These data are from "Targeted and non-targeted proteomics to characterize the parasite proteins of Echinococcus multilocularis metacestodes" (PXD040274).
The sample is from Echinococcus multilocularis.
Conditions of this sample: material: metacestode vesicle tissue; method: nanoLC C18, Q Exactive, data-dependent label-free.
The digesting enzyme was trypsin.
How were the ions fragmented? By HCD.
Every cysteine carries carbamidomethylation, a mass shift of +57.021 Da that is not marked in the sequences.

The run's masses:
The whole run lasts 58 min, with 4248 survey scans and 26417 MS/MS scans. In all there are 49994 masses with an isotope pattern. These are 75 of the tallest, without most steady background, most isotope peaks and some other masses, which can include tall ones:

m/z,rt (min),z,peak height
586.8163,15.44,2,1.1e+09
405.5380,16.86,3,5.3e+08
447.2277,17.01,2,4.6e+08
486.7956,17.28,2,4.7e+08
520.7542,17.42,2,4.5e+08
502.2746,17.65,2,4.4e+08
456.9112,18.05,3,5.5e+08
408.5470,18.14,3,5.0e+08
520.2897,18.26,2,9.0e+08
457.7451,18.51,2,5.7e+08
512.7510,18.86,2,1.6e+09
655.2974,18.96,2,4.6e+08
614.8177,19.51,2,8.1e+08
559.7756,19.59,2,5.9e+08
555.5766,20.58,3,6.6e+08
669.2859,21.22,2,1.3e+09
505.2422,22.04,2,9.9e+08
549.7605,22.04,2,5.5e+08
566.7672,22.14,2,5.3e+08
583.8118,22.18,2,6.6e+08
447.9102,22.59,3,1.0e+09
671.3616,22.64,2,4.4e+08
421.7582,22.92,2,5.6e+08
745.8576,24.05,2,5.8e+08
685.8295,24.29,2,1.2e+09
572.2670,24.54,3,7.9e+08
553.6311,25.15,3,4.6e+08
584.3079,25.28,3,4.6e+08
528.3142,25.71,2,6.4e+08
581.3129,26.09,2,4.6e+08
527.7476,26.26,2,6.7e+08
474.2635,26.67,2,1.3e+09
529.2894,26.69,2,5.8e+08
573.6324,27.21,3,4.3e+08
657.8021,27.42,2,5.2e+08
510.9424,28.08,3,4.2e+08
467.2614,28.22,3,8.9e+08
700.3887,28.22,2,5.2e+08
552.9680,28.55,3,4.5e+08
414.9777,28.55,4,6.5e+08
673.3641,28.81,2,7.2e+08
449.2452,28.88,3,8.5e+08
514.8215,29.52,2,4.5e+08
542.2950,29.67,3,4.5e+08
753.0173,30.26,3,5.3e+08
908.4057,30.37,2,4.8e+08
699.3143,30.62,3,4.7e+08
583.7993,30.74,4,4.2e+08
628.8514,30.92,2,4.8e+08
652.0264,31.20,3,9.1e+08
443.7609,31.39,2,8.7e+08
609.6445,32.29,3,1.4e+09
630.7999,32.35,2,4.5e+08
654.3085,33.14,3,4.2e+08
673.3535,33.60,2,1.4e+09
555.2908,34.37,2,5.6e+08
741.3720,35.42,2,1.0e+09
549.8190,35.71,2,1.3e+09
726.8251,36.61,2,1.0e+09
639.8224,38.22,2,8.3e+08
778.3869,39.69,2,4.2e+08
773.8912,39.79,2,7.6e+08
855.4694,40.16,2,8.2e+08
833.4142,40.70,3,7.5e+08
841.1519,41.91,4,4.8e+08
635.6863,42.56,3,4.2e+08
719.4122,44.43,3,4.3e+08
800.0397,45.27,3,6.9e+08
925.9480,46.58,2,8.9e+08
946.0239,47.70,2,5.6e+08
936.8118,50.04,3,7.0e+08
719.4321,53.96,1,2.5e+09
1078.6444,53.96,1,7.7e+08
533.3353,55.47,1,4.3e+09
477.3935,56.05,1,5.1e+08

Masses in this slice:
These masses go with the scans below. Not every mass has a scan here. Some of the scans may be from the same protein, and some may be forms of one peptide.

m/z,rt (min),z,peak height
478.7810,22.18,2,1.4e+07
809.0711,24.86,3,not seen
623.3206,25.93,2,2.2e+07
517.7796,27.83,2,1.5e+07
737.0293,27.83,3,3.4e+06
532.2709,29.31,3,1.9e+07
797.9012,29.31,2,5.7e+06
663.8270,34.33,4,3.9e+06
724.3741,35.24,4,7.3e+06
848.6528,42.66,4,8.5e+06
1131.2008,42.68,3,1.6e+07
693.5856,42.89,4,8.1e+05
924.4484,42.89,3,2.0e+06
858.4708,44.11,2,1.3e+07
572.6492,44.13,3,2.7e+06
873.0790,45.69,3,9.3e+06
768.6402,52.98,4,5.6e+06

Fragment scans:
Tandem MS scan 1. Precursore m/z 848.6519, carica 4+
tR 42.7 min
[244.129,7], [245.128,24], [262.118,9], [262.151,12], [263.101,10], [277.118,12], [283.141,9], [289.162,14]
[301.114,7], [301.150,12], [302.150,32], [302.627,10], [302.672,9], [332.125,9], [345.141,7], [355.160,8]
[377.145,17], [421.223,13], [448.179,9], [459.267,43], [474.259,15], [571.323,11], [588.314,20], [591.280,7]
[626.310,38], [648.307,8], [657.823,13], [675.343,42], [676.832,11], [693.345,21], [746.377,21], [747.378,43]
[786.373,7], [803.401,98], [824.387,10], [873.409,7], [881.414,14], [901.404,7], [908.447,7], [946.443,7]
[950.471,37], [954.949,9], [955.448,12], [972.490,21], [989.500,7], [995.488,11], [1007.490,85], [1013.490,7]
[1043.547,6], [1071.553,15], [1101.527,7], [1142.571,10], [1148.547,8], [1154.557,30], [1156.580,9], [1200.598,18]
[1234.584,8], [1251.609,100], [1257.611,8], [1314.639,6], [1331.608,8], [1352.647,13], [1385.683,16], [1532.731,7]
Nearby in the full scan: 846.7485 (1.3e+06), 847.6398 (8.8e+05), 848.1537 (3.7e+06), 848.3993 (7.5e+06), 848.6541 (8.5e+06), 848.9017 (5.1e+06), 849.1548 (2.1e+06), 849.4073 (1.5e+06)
Matches:
- VGSEAFRPQVEGGAFDNFETPFGFGASEGINR selected as M+2 [99%]
Source protein: Receptor Mediated Endocytosis family member (EmuJ_000851900, A0A068Y8S1)
Assignments: [(244.129, "b3+"), (245.128, "internal PF"), (262.118, "internal NF"), (263.101, "internal FD"), (277.118, "internal FE"), (289.162, "y2+"), (302.150, "internal PFG"), (345.141, "internal GSEA"), (355.160, "b4-H2O+"), (377.145, "internal FDN"), (459.267, "y4+"), (588.314, "y5+"), (591.280, "b6+"), (626.310, "y12++"), (657.823, "b13++"), (675.343, "y6+"), (676.832, "y13++"), (693.345, "b14++"), (746.377, "y7+"), (747.378, "b7+"), (786.373, "y8-NH3+"), (803.401, "y8+"), (824.387, "b16++"), (881.414, "b17++"), (946.443, "b18-NH3++"), (950.471, "y9+"), (954.949, "b18++"), (955.448, "b18++ isotope"), (972.490, "b9+"), (1007.490, "y10+"), (1071.553, "b10+"), (1154.557, "y11+"), (1200.598, "b11+"), (1234.584, "y12-NH3+"), (1251.609, "y12+"), (1257.611, "b12+"), (1314.639, "b13+"), (1352.647, "y13+"), (1385.683, "b14+"), (1532.731, "b15+")]

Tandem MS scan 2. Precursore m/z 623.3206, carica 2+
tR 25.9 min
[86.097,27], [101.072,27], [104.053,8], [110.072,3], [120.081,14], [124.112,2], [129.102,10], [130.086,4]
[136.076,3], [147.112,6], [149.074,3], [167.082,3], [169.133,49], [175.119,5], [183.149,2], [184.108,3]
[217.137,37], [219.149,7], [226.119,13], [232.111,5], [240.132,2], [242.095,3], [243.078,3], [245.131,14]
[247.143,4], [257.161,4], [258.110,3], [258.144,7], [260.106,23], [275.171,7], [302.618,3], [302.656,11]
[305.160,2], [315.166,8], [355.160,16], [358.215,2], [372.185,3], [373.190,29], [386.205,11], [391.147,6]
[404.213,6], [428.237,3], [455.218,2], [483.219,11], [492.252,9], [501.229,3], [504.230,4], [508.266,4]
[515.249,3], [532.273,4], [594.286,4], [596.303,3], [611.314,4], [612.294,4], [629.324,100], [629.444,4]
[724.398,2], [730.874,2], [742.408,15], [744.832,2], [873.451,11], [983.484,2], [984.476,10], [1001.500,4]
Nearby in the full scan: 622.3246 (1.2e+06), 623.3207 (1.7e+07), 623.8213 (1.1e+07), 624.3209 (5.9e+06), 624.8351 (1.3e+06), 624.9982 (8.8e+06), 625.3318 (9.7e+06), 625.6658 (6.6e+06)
Matches:
- LMQMIPQEQK [99%]
Source protein: Receptor Mediated Endocytosis family member (EmuJ_000851900, A0A068Y8S1)
Assignments: [(86.097, "imm(L/I)"), (101.072, "imm(Q)"), (104.053, "imm(M)"), (129.102, "y1-H2O+"), (130.086, "y1-NH3+"), (147.112, "y1+"), (217.137, "a2+"), (226.119, "internal PQ"), (232.111, "internal MQ-CO"), (245.131, "b2+"), (257.161, "y2-H2O+"), (258.110, "internal QE"), (258.144, "y2-NH3+"), (260.106, "internal MQ"), (275.171, "y2+"), (315.166, "y5++"), (355.160, "internal PQE"), (373.190, "b3+"), (386.205, "y3-H2O+"), (391.147, "internal MQM"), (404.213, "y3+"), (483.219, "internal PQEQ"), (492.252, "y8-H2O++"), (504.230, "b4+"), (515.249, "y4-NH3+"), (532.273, "y4+"), (611.314, "y5-H2O+"), (612.294, "y5-NH3+"), (629.324, "y5+"), (724.398, "y6-H2O+"), (742.408, "y6+"), (873.451, "y7+"), (984.476, "y8-NH3+"), (1001.500, "y8+")]

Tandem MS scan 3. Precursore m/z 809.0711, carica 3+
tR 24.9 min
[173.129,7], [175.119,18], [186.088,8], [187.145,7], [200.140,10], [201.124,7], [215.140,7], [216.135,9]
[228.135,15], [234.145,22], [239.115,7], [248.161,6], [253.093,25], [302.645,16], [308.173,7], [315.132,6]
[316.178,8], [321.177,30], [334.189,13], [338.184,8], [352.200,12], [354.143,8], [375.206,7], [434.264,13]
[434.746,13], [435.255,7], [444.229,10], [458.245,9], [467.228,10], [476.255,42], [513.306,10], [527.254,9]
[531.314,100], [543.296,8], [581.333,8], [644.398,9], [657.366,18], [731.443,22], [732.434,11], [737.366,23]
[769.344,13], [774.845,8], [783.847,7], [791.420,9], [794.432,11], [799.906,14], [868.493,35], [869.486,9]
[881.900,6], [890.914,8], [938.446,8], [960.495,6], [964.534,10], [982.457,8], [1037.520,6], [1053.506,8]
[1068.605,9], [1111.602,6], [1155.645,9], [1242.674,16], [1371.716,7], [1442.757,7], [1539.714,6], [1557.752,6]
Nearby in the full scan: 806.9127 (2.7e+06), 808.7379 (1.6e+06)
Matches:
- LTHDGTSGVNAESSSIHSIPLSSK selected as M+1 [99%]
Source protein: Receptor Mediated Endocytosis family member (EmuJ_000851900, A0A068Y8S1)
Assignments: [(173.129, "internal SI-CO"), (186.088, "internal NA"), (187.145, "a2+"), (201.124, "internal SI"), (215.140, "b2+"), (216.135, "y2-H2O+"), (234.145, "y2+"), (239.115, "internal TH"), (253.093, "internal HD"), (315.132, "internal NAE"), (321.177, "y3+"), (334.189, "b3-H2O+"), (338.184, "internal SIH"), (352.200, "b3+"), (354.143, "internal THD"), (434.264, "y4+"), (434.746, "y8++"), (467.228, "b4+"), (513.306, "y5-H2O+"), (527.254, "b11++"), (531.314, "y5+"), (644.398, "y6+"), (731.443, "y7+"), (737.366, "y22+++"), (769.344, "b8+"), (868.493, "y8+"), (881.900, "b18-H2O++"), (890.914, "b18++"), (938.446, "b19-H2O++"), (964.534, "y9-NH3+"), (982.457, "b10+"), (1053.506, "b11+"), (1068.605, "y10+"), (1155.645, "y11+"), (1242.674, "y12+"), (1371.716, "y13+"), (1442.757, "y14+"), (1539.714, "b16-NH3+")]

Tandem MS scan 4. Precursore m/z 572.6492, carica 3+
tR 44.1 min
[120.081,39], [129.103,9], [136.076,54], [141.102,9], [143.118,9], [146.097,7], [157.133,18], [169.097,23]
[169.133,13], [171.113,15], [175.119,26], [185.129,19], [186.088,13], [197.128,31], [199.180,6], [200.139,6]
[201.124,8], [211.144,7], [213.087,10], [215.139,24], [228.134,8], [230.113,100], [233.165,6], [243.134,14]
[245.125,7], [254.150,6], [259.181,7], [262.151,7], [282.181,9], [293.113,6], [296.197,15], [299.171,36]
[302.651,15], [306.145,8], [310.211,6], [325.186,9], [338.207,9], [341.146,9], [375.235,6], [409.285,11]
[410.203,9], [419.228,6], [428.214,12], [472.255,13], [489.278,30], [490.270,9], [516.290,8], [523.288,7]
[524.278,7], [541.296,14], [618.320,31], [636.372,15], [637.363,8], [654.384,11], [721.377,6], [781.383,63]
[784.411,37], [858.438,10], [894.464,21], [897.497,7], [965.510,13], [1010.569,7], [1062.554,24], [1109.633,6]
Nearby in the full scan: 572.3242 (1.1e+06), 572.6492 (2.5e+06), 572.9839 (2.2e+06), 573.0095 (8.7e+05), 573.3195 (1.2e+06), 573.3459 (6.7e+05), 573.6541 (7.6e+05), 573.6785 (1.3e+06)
Matches:
- ELIANLPAIYENLSR [99%]
Source protein: Receptor Mediated Endocytosis family member (EmuJ_000851900, A0A068Y8S1)
Assignments: [(136.076, "imm(Y)"), (175.119, "y1+"), (215.139, "a2+"), (243.134, "b2+"), (245.125, "y2-NH3+"), (262.151, "y2+"), (282.181, "internal LPA"), (299.171, "internal IAN"), (325.186, "internal NLP"), (338.207, "b3-H2O+"), (375.235, "y3+"), (472.255, "y4-NH3+"), (489.278, "y4+"), (523.288, "b5-H2O+"), (541.296, "b5+"), (618.320, "y5+"), (636.372, "b6-H2O+"), (654.384, "b6+"), (781.383, "y6+"), (894.464, "y7+"), (965.510, "y8+"), (1062.554, "y9+")]

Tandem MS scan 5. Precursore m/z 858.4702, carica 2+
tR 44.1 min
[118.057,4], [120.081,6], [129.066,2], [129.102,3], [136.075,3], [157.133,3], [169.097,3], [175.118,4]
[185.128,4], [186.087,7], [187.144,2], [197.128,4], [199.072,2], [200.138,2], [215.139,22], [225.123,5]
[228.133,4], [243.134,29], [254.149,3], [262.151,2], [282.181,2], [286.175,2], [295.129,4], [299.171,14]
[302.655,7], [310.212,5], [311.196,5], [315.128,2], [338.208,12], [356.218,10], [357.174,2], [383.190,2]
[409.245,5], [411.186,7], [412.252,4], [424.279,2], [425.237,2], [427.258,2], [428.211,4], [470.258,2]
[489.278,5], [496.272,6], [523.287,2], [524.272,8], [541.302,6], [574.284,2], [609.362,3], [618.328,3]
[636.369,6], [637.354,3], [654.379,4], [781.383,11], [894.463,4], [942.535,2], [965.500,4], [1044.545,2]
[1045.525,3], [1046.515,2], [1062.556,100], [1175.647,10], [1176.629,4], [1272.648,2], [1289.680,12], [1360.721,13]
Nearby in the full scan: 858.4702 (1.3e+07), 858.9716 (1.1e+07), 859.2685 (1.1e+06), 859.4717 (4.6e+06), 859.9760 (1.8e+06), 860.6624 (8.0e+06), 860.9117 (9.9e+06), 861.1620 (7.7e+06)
Same neutral mass as scan 4, in a different charge state and at about the same time. The peaks in common include scan 4's y1+, y2+, y4+, y5+, y6+, y7+, y8+ and y9+.
Matches:
- ELIANLPAIYENLSR [99%]
Source protein: Receptor Mediated Endocytosis family member (EmuJ_000851900, A0A068Y8S1)
Assignments: [(136.075, "imm(Y)"), (157.133, "internal IA-CO"), (169.097, "internal PA"), (175.118, "y1+"), (185.128, "internal IA"), (186.087, "internal AN"), (200.138, "internal NL-CO"), (215.139, "a2+"), (225.123, "b2-H2O+"), (228.133, "internal NL"), (243.134, "b2+"), (262.151, "y2+"), (282.181, "internal LPA"), (299.171, "internal IAN"), (338.208, "b3-H2O+"), (356.218, "b3+"), (357.174, "internal ENL"), (409.245, "b4-H2O+"), (412.252, "internal LIAN"), (427.258, "b4+"), (489.278, "y4+"), (523.287, "b5-H2O+"), (524.272, "b5-NH3+"), (541.302, "b5+"), (574.284, "internal PAIYE"), (618.328, "y5+"), (636.369, "b6-H2O+"), (637.354, "b6-NH3+"), (654.379, "b6+"), (781.383, "y6+"), (894.463, "y7+"), (965.500, "y8+"), (1044.545, "y9-H2O+"), (1045.525, "y9-NH3+"), (1062.556, "y9+"), (1175.647, "y10+"), (1272.648, "y11-NH3+"), (1289.680, "y11+"), (1360.721, "y12+")]

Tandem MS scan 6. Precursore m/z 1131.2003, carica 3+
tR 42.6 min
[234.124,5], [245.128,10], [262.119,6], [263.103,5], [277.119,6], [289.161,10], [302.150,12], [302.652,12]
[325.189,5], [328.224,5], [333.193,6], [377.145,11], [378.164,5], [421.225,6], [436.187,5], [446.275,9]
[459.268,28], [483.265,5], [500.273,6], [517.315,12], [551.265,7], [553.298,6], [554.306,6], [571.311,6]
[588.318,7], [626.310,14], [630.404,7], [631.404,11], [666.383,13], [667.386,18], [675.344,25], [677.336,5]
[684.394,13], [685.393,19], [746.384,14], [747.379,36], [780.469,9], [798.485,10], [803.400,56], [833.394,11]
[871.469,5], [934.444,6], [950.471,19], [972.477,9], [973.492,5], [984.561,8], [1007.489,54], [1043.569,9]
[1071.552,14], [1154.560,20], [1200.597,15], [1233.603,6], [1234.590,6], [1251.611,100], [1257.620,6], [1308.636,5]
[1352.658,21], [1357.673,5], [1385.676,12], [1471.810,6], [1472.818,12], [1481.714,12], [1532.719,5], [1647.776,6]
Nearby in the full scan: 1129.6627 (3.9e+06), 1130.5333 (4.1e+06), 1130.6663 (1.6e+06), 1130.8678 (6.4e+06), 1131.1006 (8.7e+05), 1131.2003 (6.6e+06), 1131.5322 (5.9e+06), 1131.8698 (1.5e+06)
Matches:
- VGSEAFRPQVEGGAFDNFETPFGFGASEGINR selected as M+2 [98%]
Source protein: Receptor Mediated Endocytosis family member (EmuJ_000851900, A0A068Y8S1)
Assignments: [(234.124, "internal NF-CO"), (245.128, "internal PF"), (262.119, "internal NF"), (263.103, "internal FD"), (277.119, "internal FE"), (289.161, "y2+"), (302.150, "internal PFG"), (325.189, "internal PQV"), (377.145, "internal FDN"), (378.164, "internal FET"), (459.268, "y4+"), (588.318, "y5+"), (626.310, "y12++"), (675.344, "y6+"), (746.384, "y7+"), (747.379, "b7+"), (803.400, "y8+"), (950.471, "y9+"), (972.477, "b9+"), (1007.489, "y10+"), (1043.569, "a10+"), (1071.552, "b10+"), (1154.560, "y11+"), (1200.597, "b11+"), (1233.603, "y12-H2O+"), (1234.590, "y12-NH3+"), (1251.611, "y12+"), (1257.620, "b12+"), (1352.658, "y13+"), (1385.676, "b14+"), (1481.714, "y14+"), (1647.776, "b16+")]

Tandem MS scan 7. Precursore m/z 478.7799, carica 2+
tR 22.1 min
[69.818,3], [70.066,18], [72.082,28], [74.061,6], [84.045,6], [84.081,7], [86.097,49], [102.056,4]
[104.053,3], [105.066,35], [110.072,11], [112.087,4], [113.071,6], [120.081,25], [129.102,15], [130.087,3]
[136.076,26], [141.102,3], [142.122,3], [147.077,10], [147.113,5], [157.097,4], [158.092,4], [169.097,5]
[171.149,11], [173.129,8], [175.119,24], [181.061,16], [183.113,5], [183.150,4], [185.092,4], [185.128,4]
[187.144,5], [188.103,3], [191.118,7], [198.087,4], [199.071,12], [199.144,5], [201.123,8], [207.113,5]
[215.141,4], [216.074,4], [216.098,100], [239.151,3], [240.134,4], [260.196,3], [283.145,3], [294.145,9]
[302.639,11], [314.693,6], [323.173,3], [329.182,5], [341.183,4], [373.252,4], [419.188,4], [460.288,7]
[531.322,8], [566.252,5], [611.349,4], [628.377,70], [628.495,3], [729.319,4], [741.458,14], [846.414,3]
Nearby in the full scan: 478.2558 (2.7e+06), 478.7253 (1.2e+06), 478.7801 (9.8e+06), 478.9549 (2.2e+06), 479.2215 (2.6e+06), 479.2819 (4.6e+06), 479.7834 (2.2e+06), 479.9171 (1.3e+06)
Matches:
- SQLPAATLR [99%]
Source protein: Receptor Mediated Endocytosis family member (EmuJ_000851900, A0A068Y8S1)
Assignments: [(70.066, "imm(P)"), (74.061, "imm(T)"), (84.045, "imm(Q-NH3)"), (86.097, "imm(L/I)"), (112.087, "imm(R-NH3)"), (141.102, "internal PA-CO"), (158.092, "y1-NH3+"), (169.097, "internal PA"), (175.119, "y1+"), (187.144, "internal TL-CO"), (188.103, "a2+"), (198.087, "b2-H2O+"), (199.071, "b2-NH3+"), (215.141, "internal TL"), (216.098, "b2+"), (240.134, "internal PAA"), (314.693, "y6++"), (329.182, "b3+"), (341.183, "internal PAAT"), (460.288, "y4+"), (531.322, "y5+"), (611.349, "y6-NH3+"), (628.377, "y6+"), (741.458, "y7+")]

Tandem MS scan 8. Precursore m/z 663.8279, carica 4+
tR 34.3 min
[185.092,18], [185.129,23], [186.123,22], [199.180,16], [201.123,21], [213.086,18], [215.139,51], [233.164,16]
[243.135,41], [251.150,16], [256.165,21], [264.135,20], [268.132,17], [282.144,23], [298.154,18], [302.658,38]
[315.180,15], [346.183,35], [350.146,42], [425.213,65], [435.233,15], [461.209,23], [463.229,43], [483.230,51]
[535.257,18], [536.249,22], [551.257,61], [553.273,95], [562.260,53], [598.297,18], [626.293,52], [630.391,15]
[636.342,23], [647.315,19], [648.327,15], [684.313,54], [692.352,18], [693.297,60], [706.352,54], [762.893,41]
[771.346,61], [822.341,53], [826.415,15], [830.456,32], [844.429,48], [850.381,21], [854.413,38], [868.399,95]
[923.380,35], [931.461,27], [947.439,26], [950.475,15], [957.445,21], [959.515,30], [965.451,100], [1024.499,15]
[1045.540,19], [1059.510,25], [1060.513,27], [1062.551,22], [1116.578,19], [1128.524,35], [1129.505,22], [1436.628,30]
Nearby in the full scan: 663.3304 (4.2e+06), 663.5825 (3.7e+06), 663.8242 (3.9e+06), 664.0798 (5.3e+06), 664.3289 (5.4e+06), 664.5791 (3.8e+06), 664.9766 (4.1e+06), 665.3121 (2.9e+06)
Matches:
- LNGHELPSTLPDHLYPPSMQSYR [90%]
Source protein: Receptor Mediated Endocytosis family member (EmuJ_000851900, A0A068Y8S1)
Assignments: [(185.092, "internal PS"), (213.086, "internal PD"), (215.139, "internal TL"), (243.135, "internal EL"), (251.150, "internal HL"), (264.135, "internal PPS-H2O"), (268.132, "b3-NH3+"), (282.144, "internal PPS"), (350.146, "internal PDH"), (425.213, "y3+"), (463.229, "internal LPDH"), (483.230, "y8++"), (535.257, "y4-H2O+"), (536.249, "y4-NH3+"), (551.257, "b5+"), (553.273, "y4+"), (626.293, "internal PDHLY"), (647.315, "b6-NH3+"), (684.313, "y5+"), (706.352, "b13++"), (762.893, "b14++"), (771.346, "y6+"), (844.429, "b15++"), (850.381, "y7-H2O+"), (868.399, "y7+"), (931.461, "b9-H2O+"), (947.439, "y8-H2O+"), (965.451, "y8+"), (1045.540, "b10-NH3+"), (1062.551, "b10+"), (1128.524, "y9+")]

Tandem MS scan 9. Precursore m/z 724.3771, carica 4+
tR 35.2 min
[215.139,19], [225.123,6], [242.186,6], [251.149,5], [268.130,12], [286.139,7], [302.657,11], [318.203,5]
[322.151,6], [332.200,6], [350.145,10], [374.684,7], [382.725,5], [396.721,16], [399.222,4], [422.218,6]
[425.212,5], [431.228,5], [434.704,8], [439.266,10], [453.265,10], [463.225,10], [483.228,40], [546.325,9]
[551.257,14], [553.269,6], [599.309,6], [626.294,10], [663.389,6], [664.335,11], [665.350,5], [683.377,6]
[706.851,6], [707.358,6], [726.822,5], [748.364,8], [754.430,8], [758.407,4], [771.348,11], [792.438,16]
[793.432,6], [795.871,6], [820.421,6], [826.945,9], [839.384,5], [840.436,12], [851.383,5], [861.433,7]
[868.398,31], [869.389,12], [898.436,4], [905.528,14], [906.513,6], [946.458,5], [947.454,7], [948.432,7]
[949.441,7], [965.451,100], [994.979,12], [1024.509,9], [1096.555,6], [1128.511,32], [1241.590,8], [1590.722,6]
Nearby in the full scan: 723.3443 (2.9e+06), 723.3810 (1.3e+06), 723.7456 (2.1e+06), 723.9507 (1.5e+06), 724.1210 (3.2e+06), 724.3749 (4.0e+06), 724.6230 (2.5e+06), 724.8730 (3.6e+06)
Matches:
- LKLNGHELPSTLPDHLYPPSMQSYR selected as M+1 [90%]
Source protein: Receptor Mediated Endocytosis family member (EmuJ_000851900, A0A068Y8S1)
Assignments: [(215.139, "internal TL"), (242.186, "b2+"), (251.149, "internal HL"), (268.130, "y4-H2O++"), (286.139, "internal PST"), (332.200, "b6++"), (350.145, "internal PDH"), (396.721, "b7++"), (399.222, "internal LPST"), (425.212, "y3+"), (434.704, "y7++"), (453.265, "b8++"), (483.228, "y8++"), (553.269, "y4+"), (626.294, "internal PDHLY"), (663.389, "b6+"), (758.407, "b14++"), (771.348, "y6+"), (792.438, "b7+"), (795.871, "y13++"), (826.945, "b15++"), (851.383, "y7-NH3+"), (868.398, "y7+"), (905.528, "b8+"), (946.458, "y16++"), (947.454, "y8-H2O+"), (948.432, "y8-NH3+"), (949.441, "y8-NH3+ isotope"), (965.451, "y8+"), (994.979, "y17++"), (1128.511, "y9+"), (1241.590, "y10+"), (1590.722, "y13+")]

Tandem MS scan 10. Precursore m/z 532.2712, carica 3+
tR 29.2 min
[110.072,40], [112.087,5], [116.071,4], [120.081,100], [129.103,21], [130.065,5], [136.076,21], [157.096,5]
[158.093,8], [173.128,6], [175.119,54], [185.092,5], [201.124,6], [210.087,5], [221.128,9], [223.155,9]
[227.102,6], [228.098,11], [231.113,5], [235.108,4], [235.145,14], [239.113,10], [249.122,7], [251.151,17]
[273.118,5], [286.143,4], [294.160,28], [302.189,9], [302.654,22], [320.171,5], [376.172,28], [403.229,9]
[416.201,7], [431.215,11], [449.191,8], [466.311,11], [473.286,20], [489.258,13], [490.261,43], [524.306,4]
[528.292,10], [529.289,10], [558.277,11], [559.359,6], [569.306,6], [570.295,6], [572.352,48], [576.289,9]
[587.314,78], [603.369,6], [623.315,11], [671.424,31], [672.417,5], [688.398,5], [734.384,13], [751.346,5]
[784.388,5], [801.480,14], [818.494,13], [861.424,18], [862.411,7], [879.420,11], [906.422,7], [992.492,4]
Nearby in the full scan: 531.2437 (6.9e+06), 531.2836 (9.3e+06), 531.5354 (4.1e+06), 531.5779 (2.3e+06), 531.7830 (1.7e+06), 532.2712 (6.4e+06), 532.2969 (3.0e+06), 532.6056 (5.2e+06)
Matches:
- THHISIGDFPSIDR [99%]
Source protein: Receptor Mediated Endocytosis family member (EmuJ_000851900, A0A068Y8S1)
Assignments: [(110.072, "imm(H)"), (112.087, "imm(R-NH3)"), (120.081, "imm(F)"), (157.096, "internal PS-CO"), (158.093, "y1-NH3+"), (173.128, "internal IS-CO"), (175.119, "y1+"), (185.092, "internal PS"), (201.124, "internal IS"), (223.155, "internal HI-CO"), (239.113, "b2+"), (251.151, "internal HI"), (273.118, "y2-NH3+"), (294.160, "y5++"), (376.172, "b3+"), (403.229, "y3+"), (416.201, "y7-H2O++"), (431.215, "b8++"), (489.258, "b4+"), (490.261, "y4+"), (558.277, "b5-H2O+"), (569.306, "y5-H2O+"), (576.289, "b5+"), (587.314, "y5+"), (734.384, "y6+"), (861.424, "b8+"), (906.422, "y8+")]

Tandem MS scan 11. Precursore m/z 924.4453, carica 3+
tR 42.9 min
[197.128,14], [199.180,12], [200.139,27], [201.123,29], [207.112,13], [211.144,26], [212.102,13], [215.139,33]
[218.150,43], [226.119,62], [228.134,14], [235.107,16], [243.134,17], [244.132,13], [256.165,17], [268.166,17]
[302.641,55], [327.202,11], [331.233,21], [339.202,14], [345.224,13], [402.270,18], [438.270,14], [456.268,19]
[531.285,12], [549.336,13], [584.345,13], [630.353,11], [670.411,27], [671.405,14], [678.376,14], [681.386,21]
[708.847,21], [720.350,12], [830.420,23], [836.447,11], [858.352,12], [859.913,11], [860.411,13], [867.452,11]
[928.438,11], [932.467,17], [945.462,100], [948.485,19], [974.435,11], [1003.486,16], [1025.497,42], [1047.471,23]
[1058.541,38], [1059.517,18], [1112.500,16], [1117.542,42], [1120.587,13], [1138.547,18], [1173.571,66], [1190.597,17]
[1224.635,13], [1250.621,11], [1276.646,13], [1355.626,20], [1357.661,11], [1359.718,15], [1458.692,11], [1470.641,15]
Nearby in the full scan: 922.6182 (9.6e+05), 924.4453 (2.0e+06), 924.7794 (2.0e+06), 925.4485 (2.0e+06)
Matches:
- RIWTLCDIDKDGCLTMDEFALAK [99%]
Source protein: Receptor Mediated Endocytosis family member (EmuJ_000851900, A0A068Y8S1)
Assignments: [(197.128, "internal TL-H2O"), (200.139, "y2-H2O+"), (201.123, "y2-NH3+"), (215.139, "internal TL"), (218.150, "y2+"), (256.165, "internal ALA"), (331.233, "y3+"), (402.270, "y4+"), (438.270, "b3-H2O+"), (456.268, "b3+"), (549.336, "y5+"), (670.411, "b5+"), (678.376, "y6+"), (708.847, "b11++"), (830.420, "b6+"), (928.438, "b7-NH3+"), (945.462, "b7+"), (1025.497, "y9+"), (1047.471, "b17++"), (1058.541, "b8+"), (1120.587, "y10-H2O+"), (1173.571, "b9+"), (1355.626, "y12+"), (1470.641, "y13+")]

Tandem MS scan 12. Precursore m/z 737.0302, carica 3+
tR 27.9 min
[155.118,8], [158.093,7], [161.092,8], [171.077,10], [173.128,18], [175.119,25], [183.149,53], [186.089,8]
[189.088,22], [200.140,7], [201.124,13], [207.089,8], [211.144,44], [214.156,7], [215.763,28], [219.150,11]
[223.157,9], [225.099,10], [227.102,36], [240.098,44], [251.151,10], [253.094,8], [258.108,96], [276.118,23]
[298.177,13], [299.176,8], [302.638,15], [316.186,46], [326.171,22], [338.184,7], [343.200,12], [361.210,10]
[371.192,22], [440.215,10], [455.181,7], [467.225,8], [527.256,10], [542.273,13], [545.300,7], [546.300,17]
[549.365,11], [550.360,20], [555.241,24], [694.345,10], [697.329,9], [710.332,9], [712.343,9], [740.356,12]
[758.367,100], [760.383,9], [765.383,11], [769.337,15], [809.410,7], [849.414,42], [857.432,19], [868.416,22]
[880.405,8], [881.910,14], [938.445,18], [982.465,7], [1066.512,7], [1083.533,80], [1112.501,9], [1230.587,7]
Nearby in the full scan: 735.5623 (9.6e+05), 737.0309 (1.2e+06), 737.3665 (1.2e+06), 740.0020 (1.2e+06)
Matches:
- LTHDGTSGVNAESSSIHSIPLS [85%]
- other [15%]
Source protein: Receptor Mediated Endocytosis family member (EmuJ_000851900, A0A068Y8S1)
Assignments: [(201.124, "y2-H2O+"), (298.177, "y3-H2O+"), (316.186, "y3+"), (467.225, "b4+"), (527.256, "b11++"), (712.343, "y14-NH3++"), (769.337, "b8+"), (868.416, "b9+"), (881.910, "b18-H2O++"), (938.445, "b19-H2O++"), (982.465, "b10+")]

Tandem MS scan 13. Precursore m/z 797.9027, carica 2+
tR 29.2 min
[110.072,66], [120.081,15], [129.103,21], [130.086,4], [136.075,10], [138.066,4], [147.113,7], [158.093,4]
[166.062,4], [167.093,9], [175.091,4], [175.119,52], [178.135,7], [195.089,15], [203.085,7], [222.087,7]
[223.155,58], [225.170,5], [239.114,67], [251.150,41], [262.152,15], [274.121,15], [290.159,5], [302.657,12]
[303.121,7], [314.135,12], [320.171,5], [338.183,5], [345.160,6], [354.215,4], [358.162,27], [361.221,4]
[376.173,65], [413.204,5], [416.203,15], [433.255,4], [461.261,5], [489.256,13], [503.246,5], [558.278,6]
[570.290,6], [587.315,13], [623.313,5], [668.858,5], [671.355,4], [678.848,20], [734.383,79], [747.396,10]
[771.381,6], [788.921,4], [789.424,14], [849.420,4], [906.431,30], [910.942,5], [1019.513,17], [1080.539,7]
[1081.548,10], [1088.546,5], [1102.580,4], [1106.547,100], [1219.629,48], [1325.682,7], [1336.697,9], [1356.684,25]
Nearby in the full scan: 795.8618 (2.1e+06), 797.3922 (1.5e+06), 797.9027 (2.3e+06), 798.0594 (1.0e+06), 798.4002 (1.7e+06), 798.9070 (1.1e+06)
Same neutral mass as scan 10, in a different charge state and at about the same time. Recurring here: that scan's b2+, b3+, b4+, y1+, y5+, y6+ and y8+.
Matches:
- THHISIGDFPSIDR [99%]
Source protein: Receptor Mediated Endocytosis family member (EmuJ_000851900, A0A068Y8S1)
Assignments: [(110.072, "imm(H)"), (120.081, "imm(F)"), (158.093, "y1-NH3+"), (175.119, "y1+"), (223.155, "internal HI-CO"), (239.114, "b2+"), (251.150, "internal HI"), (320.171, "internal HIS-H2O"), (338.183, "internal HIS"), (358.162, "b3-H2O+"), (376.173, "b3+"), (413.204, "internal PSID"), (416.203, "y7-H2O++"), (461.261, "a4+"), (489.256, "b4+"), (558.278, "b5-H2O+"), (570.290, "y5-NH3+"), (587.315, "y5+"), (671.355, "b6-H2O+"), (678.848, "y12++"), (734.383, "y6+"), (906.431, "y8+"), (1019.513, "y9+"), (1088.546, "y10-H2O+"), (1106.547, "y10+"), (1219.629, "y11+"), (1356.684, "y12+")]

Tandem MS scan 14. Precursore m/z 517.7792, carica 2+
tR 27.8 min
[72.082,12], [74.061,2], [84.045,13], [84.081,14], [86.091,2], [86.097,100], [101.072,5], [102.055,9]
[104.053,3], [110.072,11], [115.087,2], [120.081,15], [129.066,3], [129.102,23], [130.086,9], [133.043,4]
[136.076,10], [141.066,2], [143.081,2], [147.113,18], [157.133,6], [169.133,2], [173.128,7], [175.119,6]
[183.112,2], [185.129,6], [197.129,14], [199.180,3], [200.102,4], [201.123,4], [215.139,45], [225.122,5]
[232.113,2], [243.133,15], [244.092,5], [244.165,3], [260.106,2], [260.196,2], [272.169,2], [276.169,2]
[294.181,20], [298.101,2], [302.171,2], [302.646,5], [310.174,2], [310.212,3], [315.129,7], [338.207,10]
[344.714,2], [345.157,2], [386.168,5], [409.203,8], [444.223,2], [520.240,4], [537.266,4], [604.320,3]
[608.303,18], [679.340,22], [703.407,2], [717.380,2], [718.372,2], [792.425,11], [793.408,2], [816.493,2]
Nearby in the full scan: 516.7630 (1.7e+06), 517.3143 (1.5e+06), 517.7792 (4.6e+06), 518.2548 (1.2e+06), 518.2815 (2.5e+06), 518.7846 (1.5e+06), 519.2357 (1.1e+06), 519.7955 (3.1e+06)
Matches:
- ELLAAQDFK [99%]
Source protein: Receptor Mediated Endocytosis family member (EmuJ_000851900, A0A068Y8S1)
Assignments: [(84.045, "imm(E-H2O)"), (84.081, "imm(K-NH3)"), (86.097, "imm(L/I)"), (101.072, "imm(Q)"), (102.055, "a1+"), (115.087, "internal AA-CO"), (120.081, "imm(F)"), (129.102, "y1-H2O+"), (130.086, "y1-NH3+"), (143.081, "internal AA"), (147.113, "y1+"), (157.133, "internal LA-CO"), (185.129, "internal LA"), (200.102, "internal AQ"), (215.139, "a2+"), (225.122, "b2-H2O+"), (243.133, "b2+"), (244.092, "internal QD"), (276.169, "y2-H2O+"), (294.181, "y2+"), (315.129, "internal AQD"), (338.207, "b3-H2O+"), (386.168, "internal AAQD"), (409.203, "y3+"), (520.240, "y4-NH3+"), (537.266, "y4+"), (608.303, "y5+"), (679.340, "y6+"), (792.425, "y7+")]

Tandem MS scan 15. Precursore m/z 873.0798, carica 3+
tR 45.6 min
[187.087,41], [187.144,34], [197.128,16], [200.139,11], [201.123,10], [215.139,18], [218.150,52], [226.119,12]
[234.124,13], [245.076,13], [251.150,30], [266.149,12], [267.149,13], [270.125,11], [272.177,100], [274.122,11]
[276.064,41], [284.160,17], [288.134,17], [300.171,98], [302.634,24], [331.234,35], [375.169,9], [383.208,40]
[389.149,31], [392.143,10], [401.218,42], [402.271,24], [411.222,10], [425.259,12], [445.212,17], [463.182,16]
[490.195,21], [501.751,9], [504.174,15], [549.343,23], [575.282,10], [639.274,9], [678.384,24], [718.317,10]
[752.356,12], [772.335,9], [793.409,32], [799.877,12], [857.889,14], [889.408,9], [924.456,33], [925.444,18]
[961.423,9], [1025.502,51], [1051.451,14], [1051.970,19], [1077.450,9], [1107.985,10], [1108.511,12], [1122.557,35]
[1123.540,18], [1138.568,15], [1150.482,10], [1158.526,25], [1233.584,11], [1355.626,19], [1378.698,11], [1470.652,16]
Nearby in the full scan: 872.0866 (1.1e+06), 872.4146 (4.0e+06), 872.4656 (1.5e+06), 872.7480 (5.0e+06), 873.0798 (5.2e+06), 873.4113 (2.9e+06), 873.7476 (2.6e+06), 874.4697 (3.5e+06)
Matches:
- IWTLCDIDKDGCLTMDEFALAK selected as M+2 [99%]
Source protein: Receptor Mediated Endocytosis family member (EmuJ_000851900, A0A068Y8S1)
Assignments: [(187.144, "internal TL-CO"), (197.128, "internal TL-H2O"), (200.139, "y2-H2O+"), (201.123, "y2-NH3+"), (215.139, "internal TL"), (218.150, "y2+"), (245.076, "internal DE"), (270.125, "internal WT-H2O"), (272.177, "a2+"), (274.122, "internal LC"), (276.064, "internal CD"), (288.134, "internal WT"), (300.171, "b2+"), (331.234, "y3+"), (375.169, "internal TLC"), (383.208, "b3-H2O+"), (389.149, "internal LCD"), (392.143, "internal DEF"), (401.218, "b3+"), (402.271, "y4+"), (463.182, "internal DEFA"), (490.195, "internal TLCD"), (504.174, "internal CDID"), (549.343, "y5+"), (678.384, "y6+"), (793.409, "y7+"), (799.877, "y14++"), (924.456, "y8+"), (1025.502, "y9+"), (1051.451, "y18++"), (1138.568, "y10+"), (1158.526, "y20++"), (1355.626, "y12+"), (1470.652, "y13+")]

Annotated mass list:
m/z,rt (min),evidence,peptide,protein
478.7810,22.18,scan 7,SQLPAATLR,Receptor Mediated Endocytosis family member (A0A068Y8S1)
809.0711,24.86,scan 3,LTHDGTSGVNAESSSIHSIPLSSK selected as M+1,Receptor Mediated Endocytosis family member (A0A068Y8S1)
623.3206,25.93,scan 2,LMQMIPQEQK,Receptor Mediated Endocytosis family member (A0A068Y8S1)
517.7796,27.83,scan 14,ELLAAQDFK,Receptor Mediated Endocytosis family member (A0A068Y8S1)
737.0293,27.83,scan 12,LTHDGTSGVNAESSSIHSIPLS,Receptor Mediated Endocytosis family member (A0A068Y8S1)
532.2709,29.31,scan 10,THHISIGDFPSIDR,Receptor Mediated Endocytosis family member (A0A068Y8S1)
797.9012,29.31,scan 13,THHISIGDFPSIDR,Receptor Mediated Endocytosis family member (A0A068Y8S1)
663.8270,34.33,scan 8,LNGHELPSTLPDHLYPPSMQSYR,Receptor Mediated Endocytosis family member (A0A068Y8S1)
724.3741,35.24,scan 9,LKLNGHELPSTLPDHLYPPSMQSYR selected as M+1,Receptor Mediated Endocytosis family member (A0A068Y8S1)
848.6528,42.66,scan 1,VGSEAFRPQVEGGAFDNFETPFGFGASEGINR selected as M+2,Receptor Mediated Endocytosis family member (A0A068Y8S1)
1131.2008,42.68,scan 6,VGSEAFRPQVEGGAFDNFETPFGFGASEGINR selected as M+2,Receptor Mediated Endocytosis family member (A0A068Y8S1)
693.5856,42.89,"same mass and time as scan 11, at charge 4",RIWTLCDIDKDGCLTMDEFALAK,Receptor Mediated Endocytosis family member (A0A068Y8S1)
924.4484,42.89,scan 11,RIWTLCDIDKDGCLTMDEFALAK,Receptor Mediated Endocytosis family member (A0A068Y8S1)
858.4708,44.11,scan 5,ELIANLPAIYENLSR,Receptor Mediated Endocytosis family member (A0A068Y8S1)
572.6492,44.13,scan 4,ELIANLPAIYENLSR,Receptor Mediated Endocytosis family member (A0A068Y8S1)
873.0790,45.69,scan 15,IWTLCDIDKDGCLTMDEFALAK selected as M+2,Receptor Mediated Endocytosis family member (A0A068Y8S1)
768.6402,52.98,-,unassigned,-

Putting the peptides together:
- Scans 1, 2, 3, 4, 5, 6, 7, 8, 9, 10, 11, 12, 13, 14 and 15: 12 peptides of Receptor Mediated Endocytosis family member (EmuJ_000851900, A0A068Y8S1). These scans cover residues 329-357, 360-368, 392-433, 475-506 and 511-559 of its 563 residues.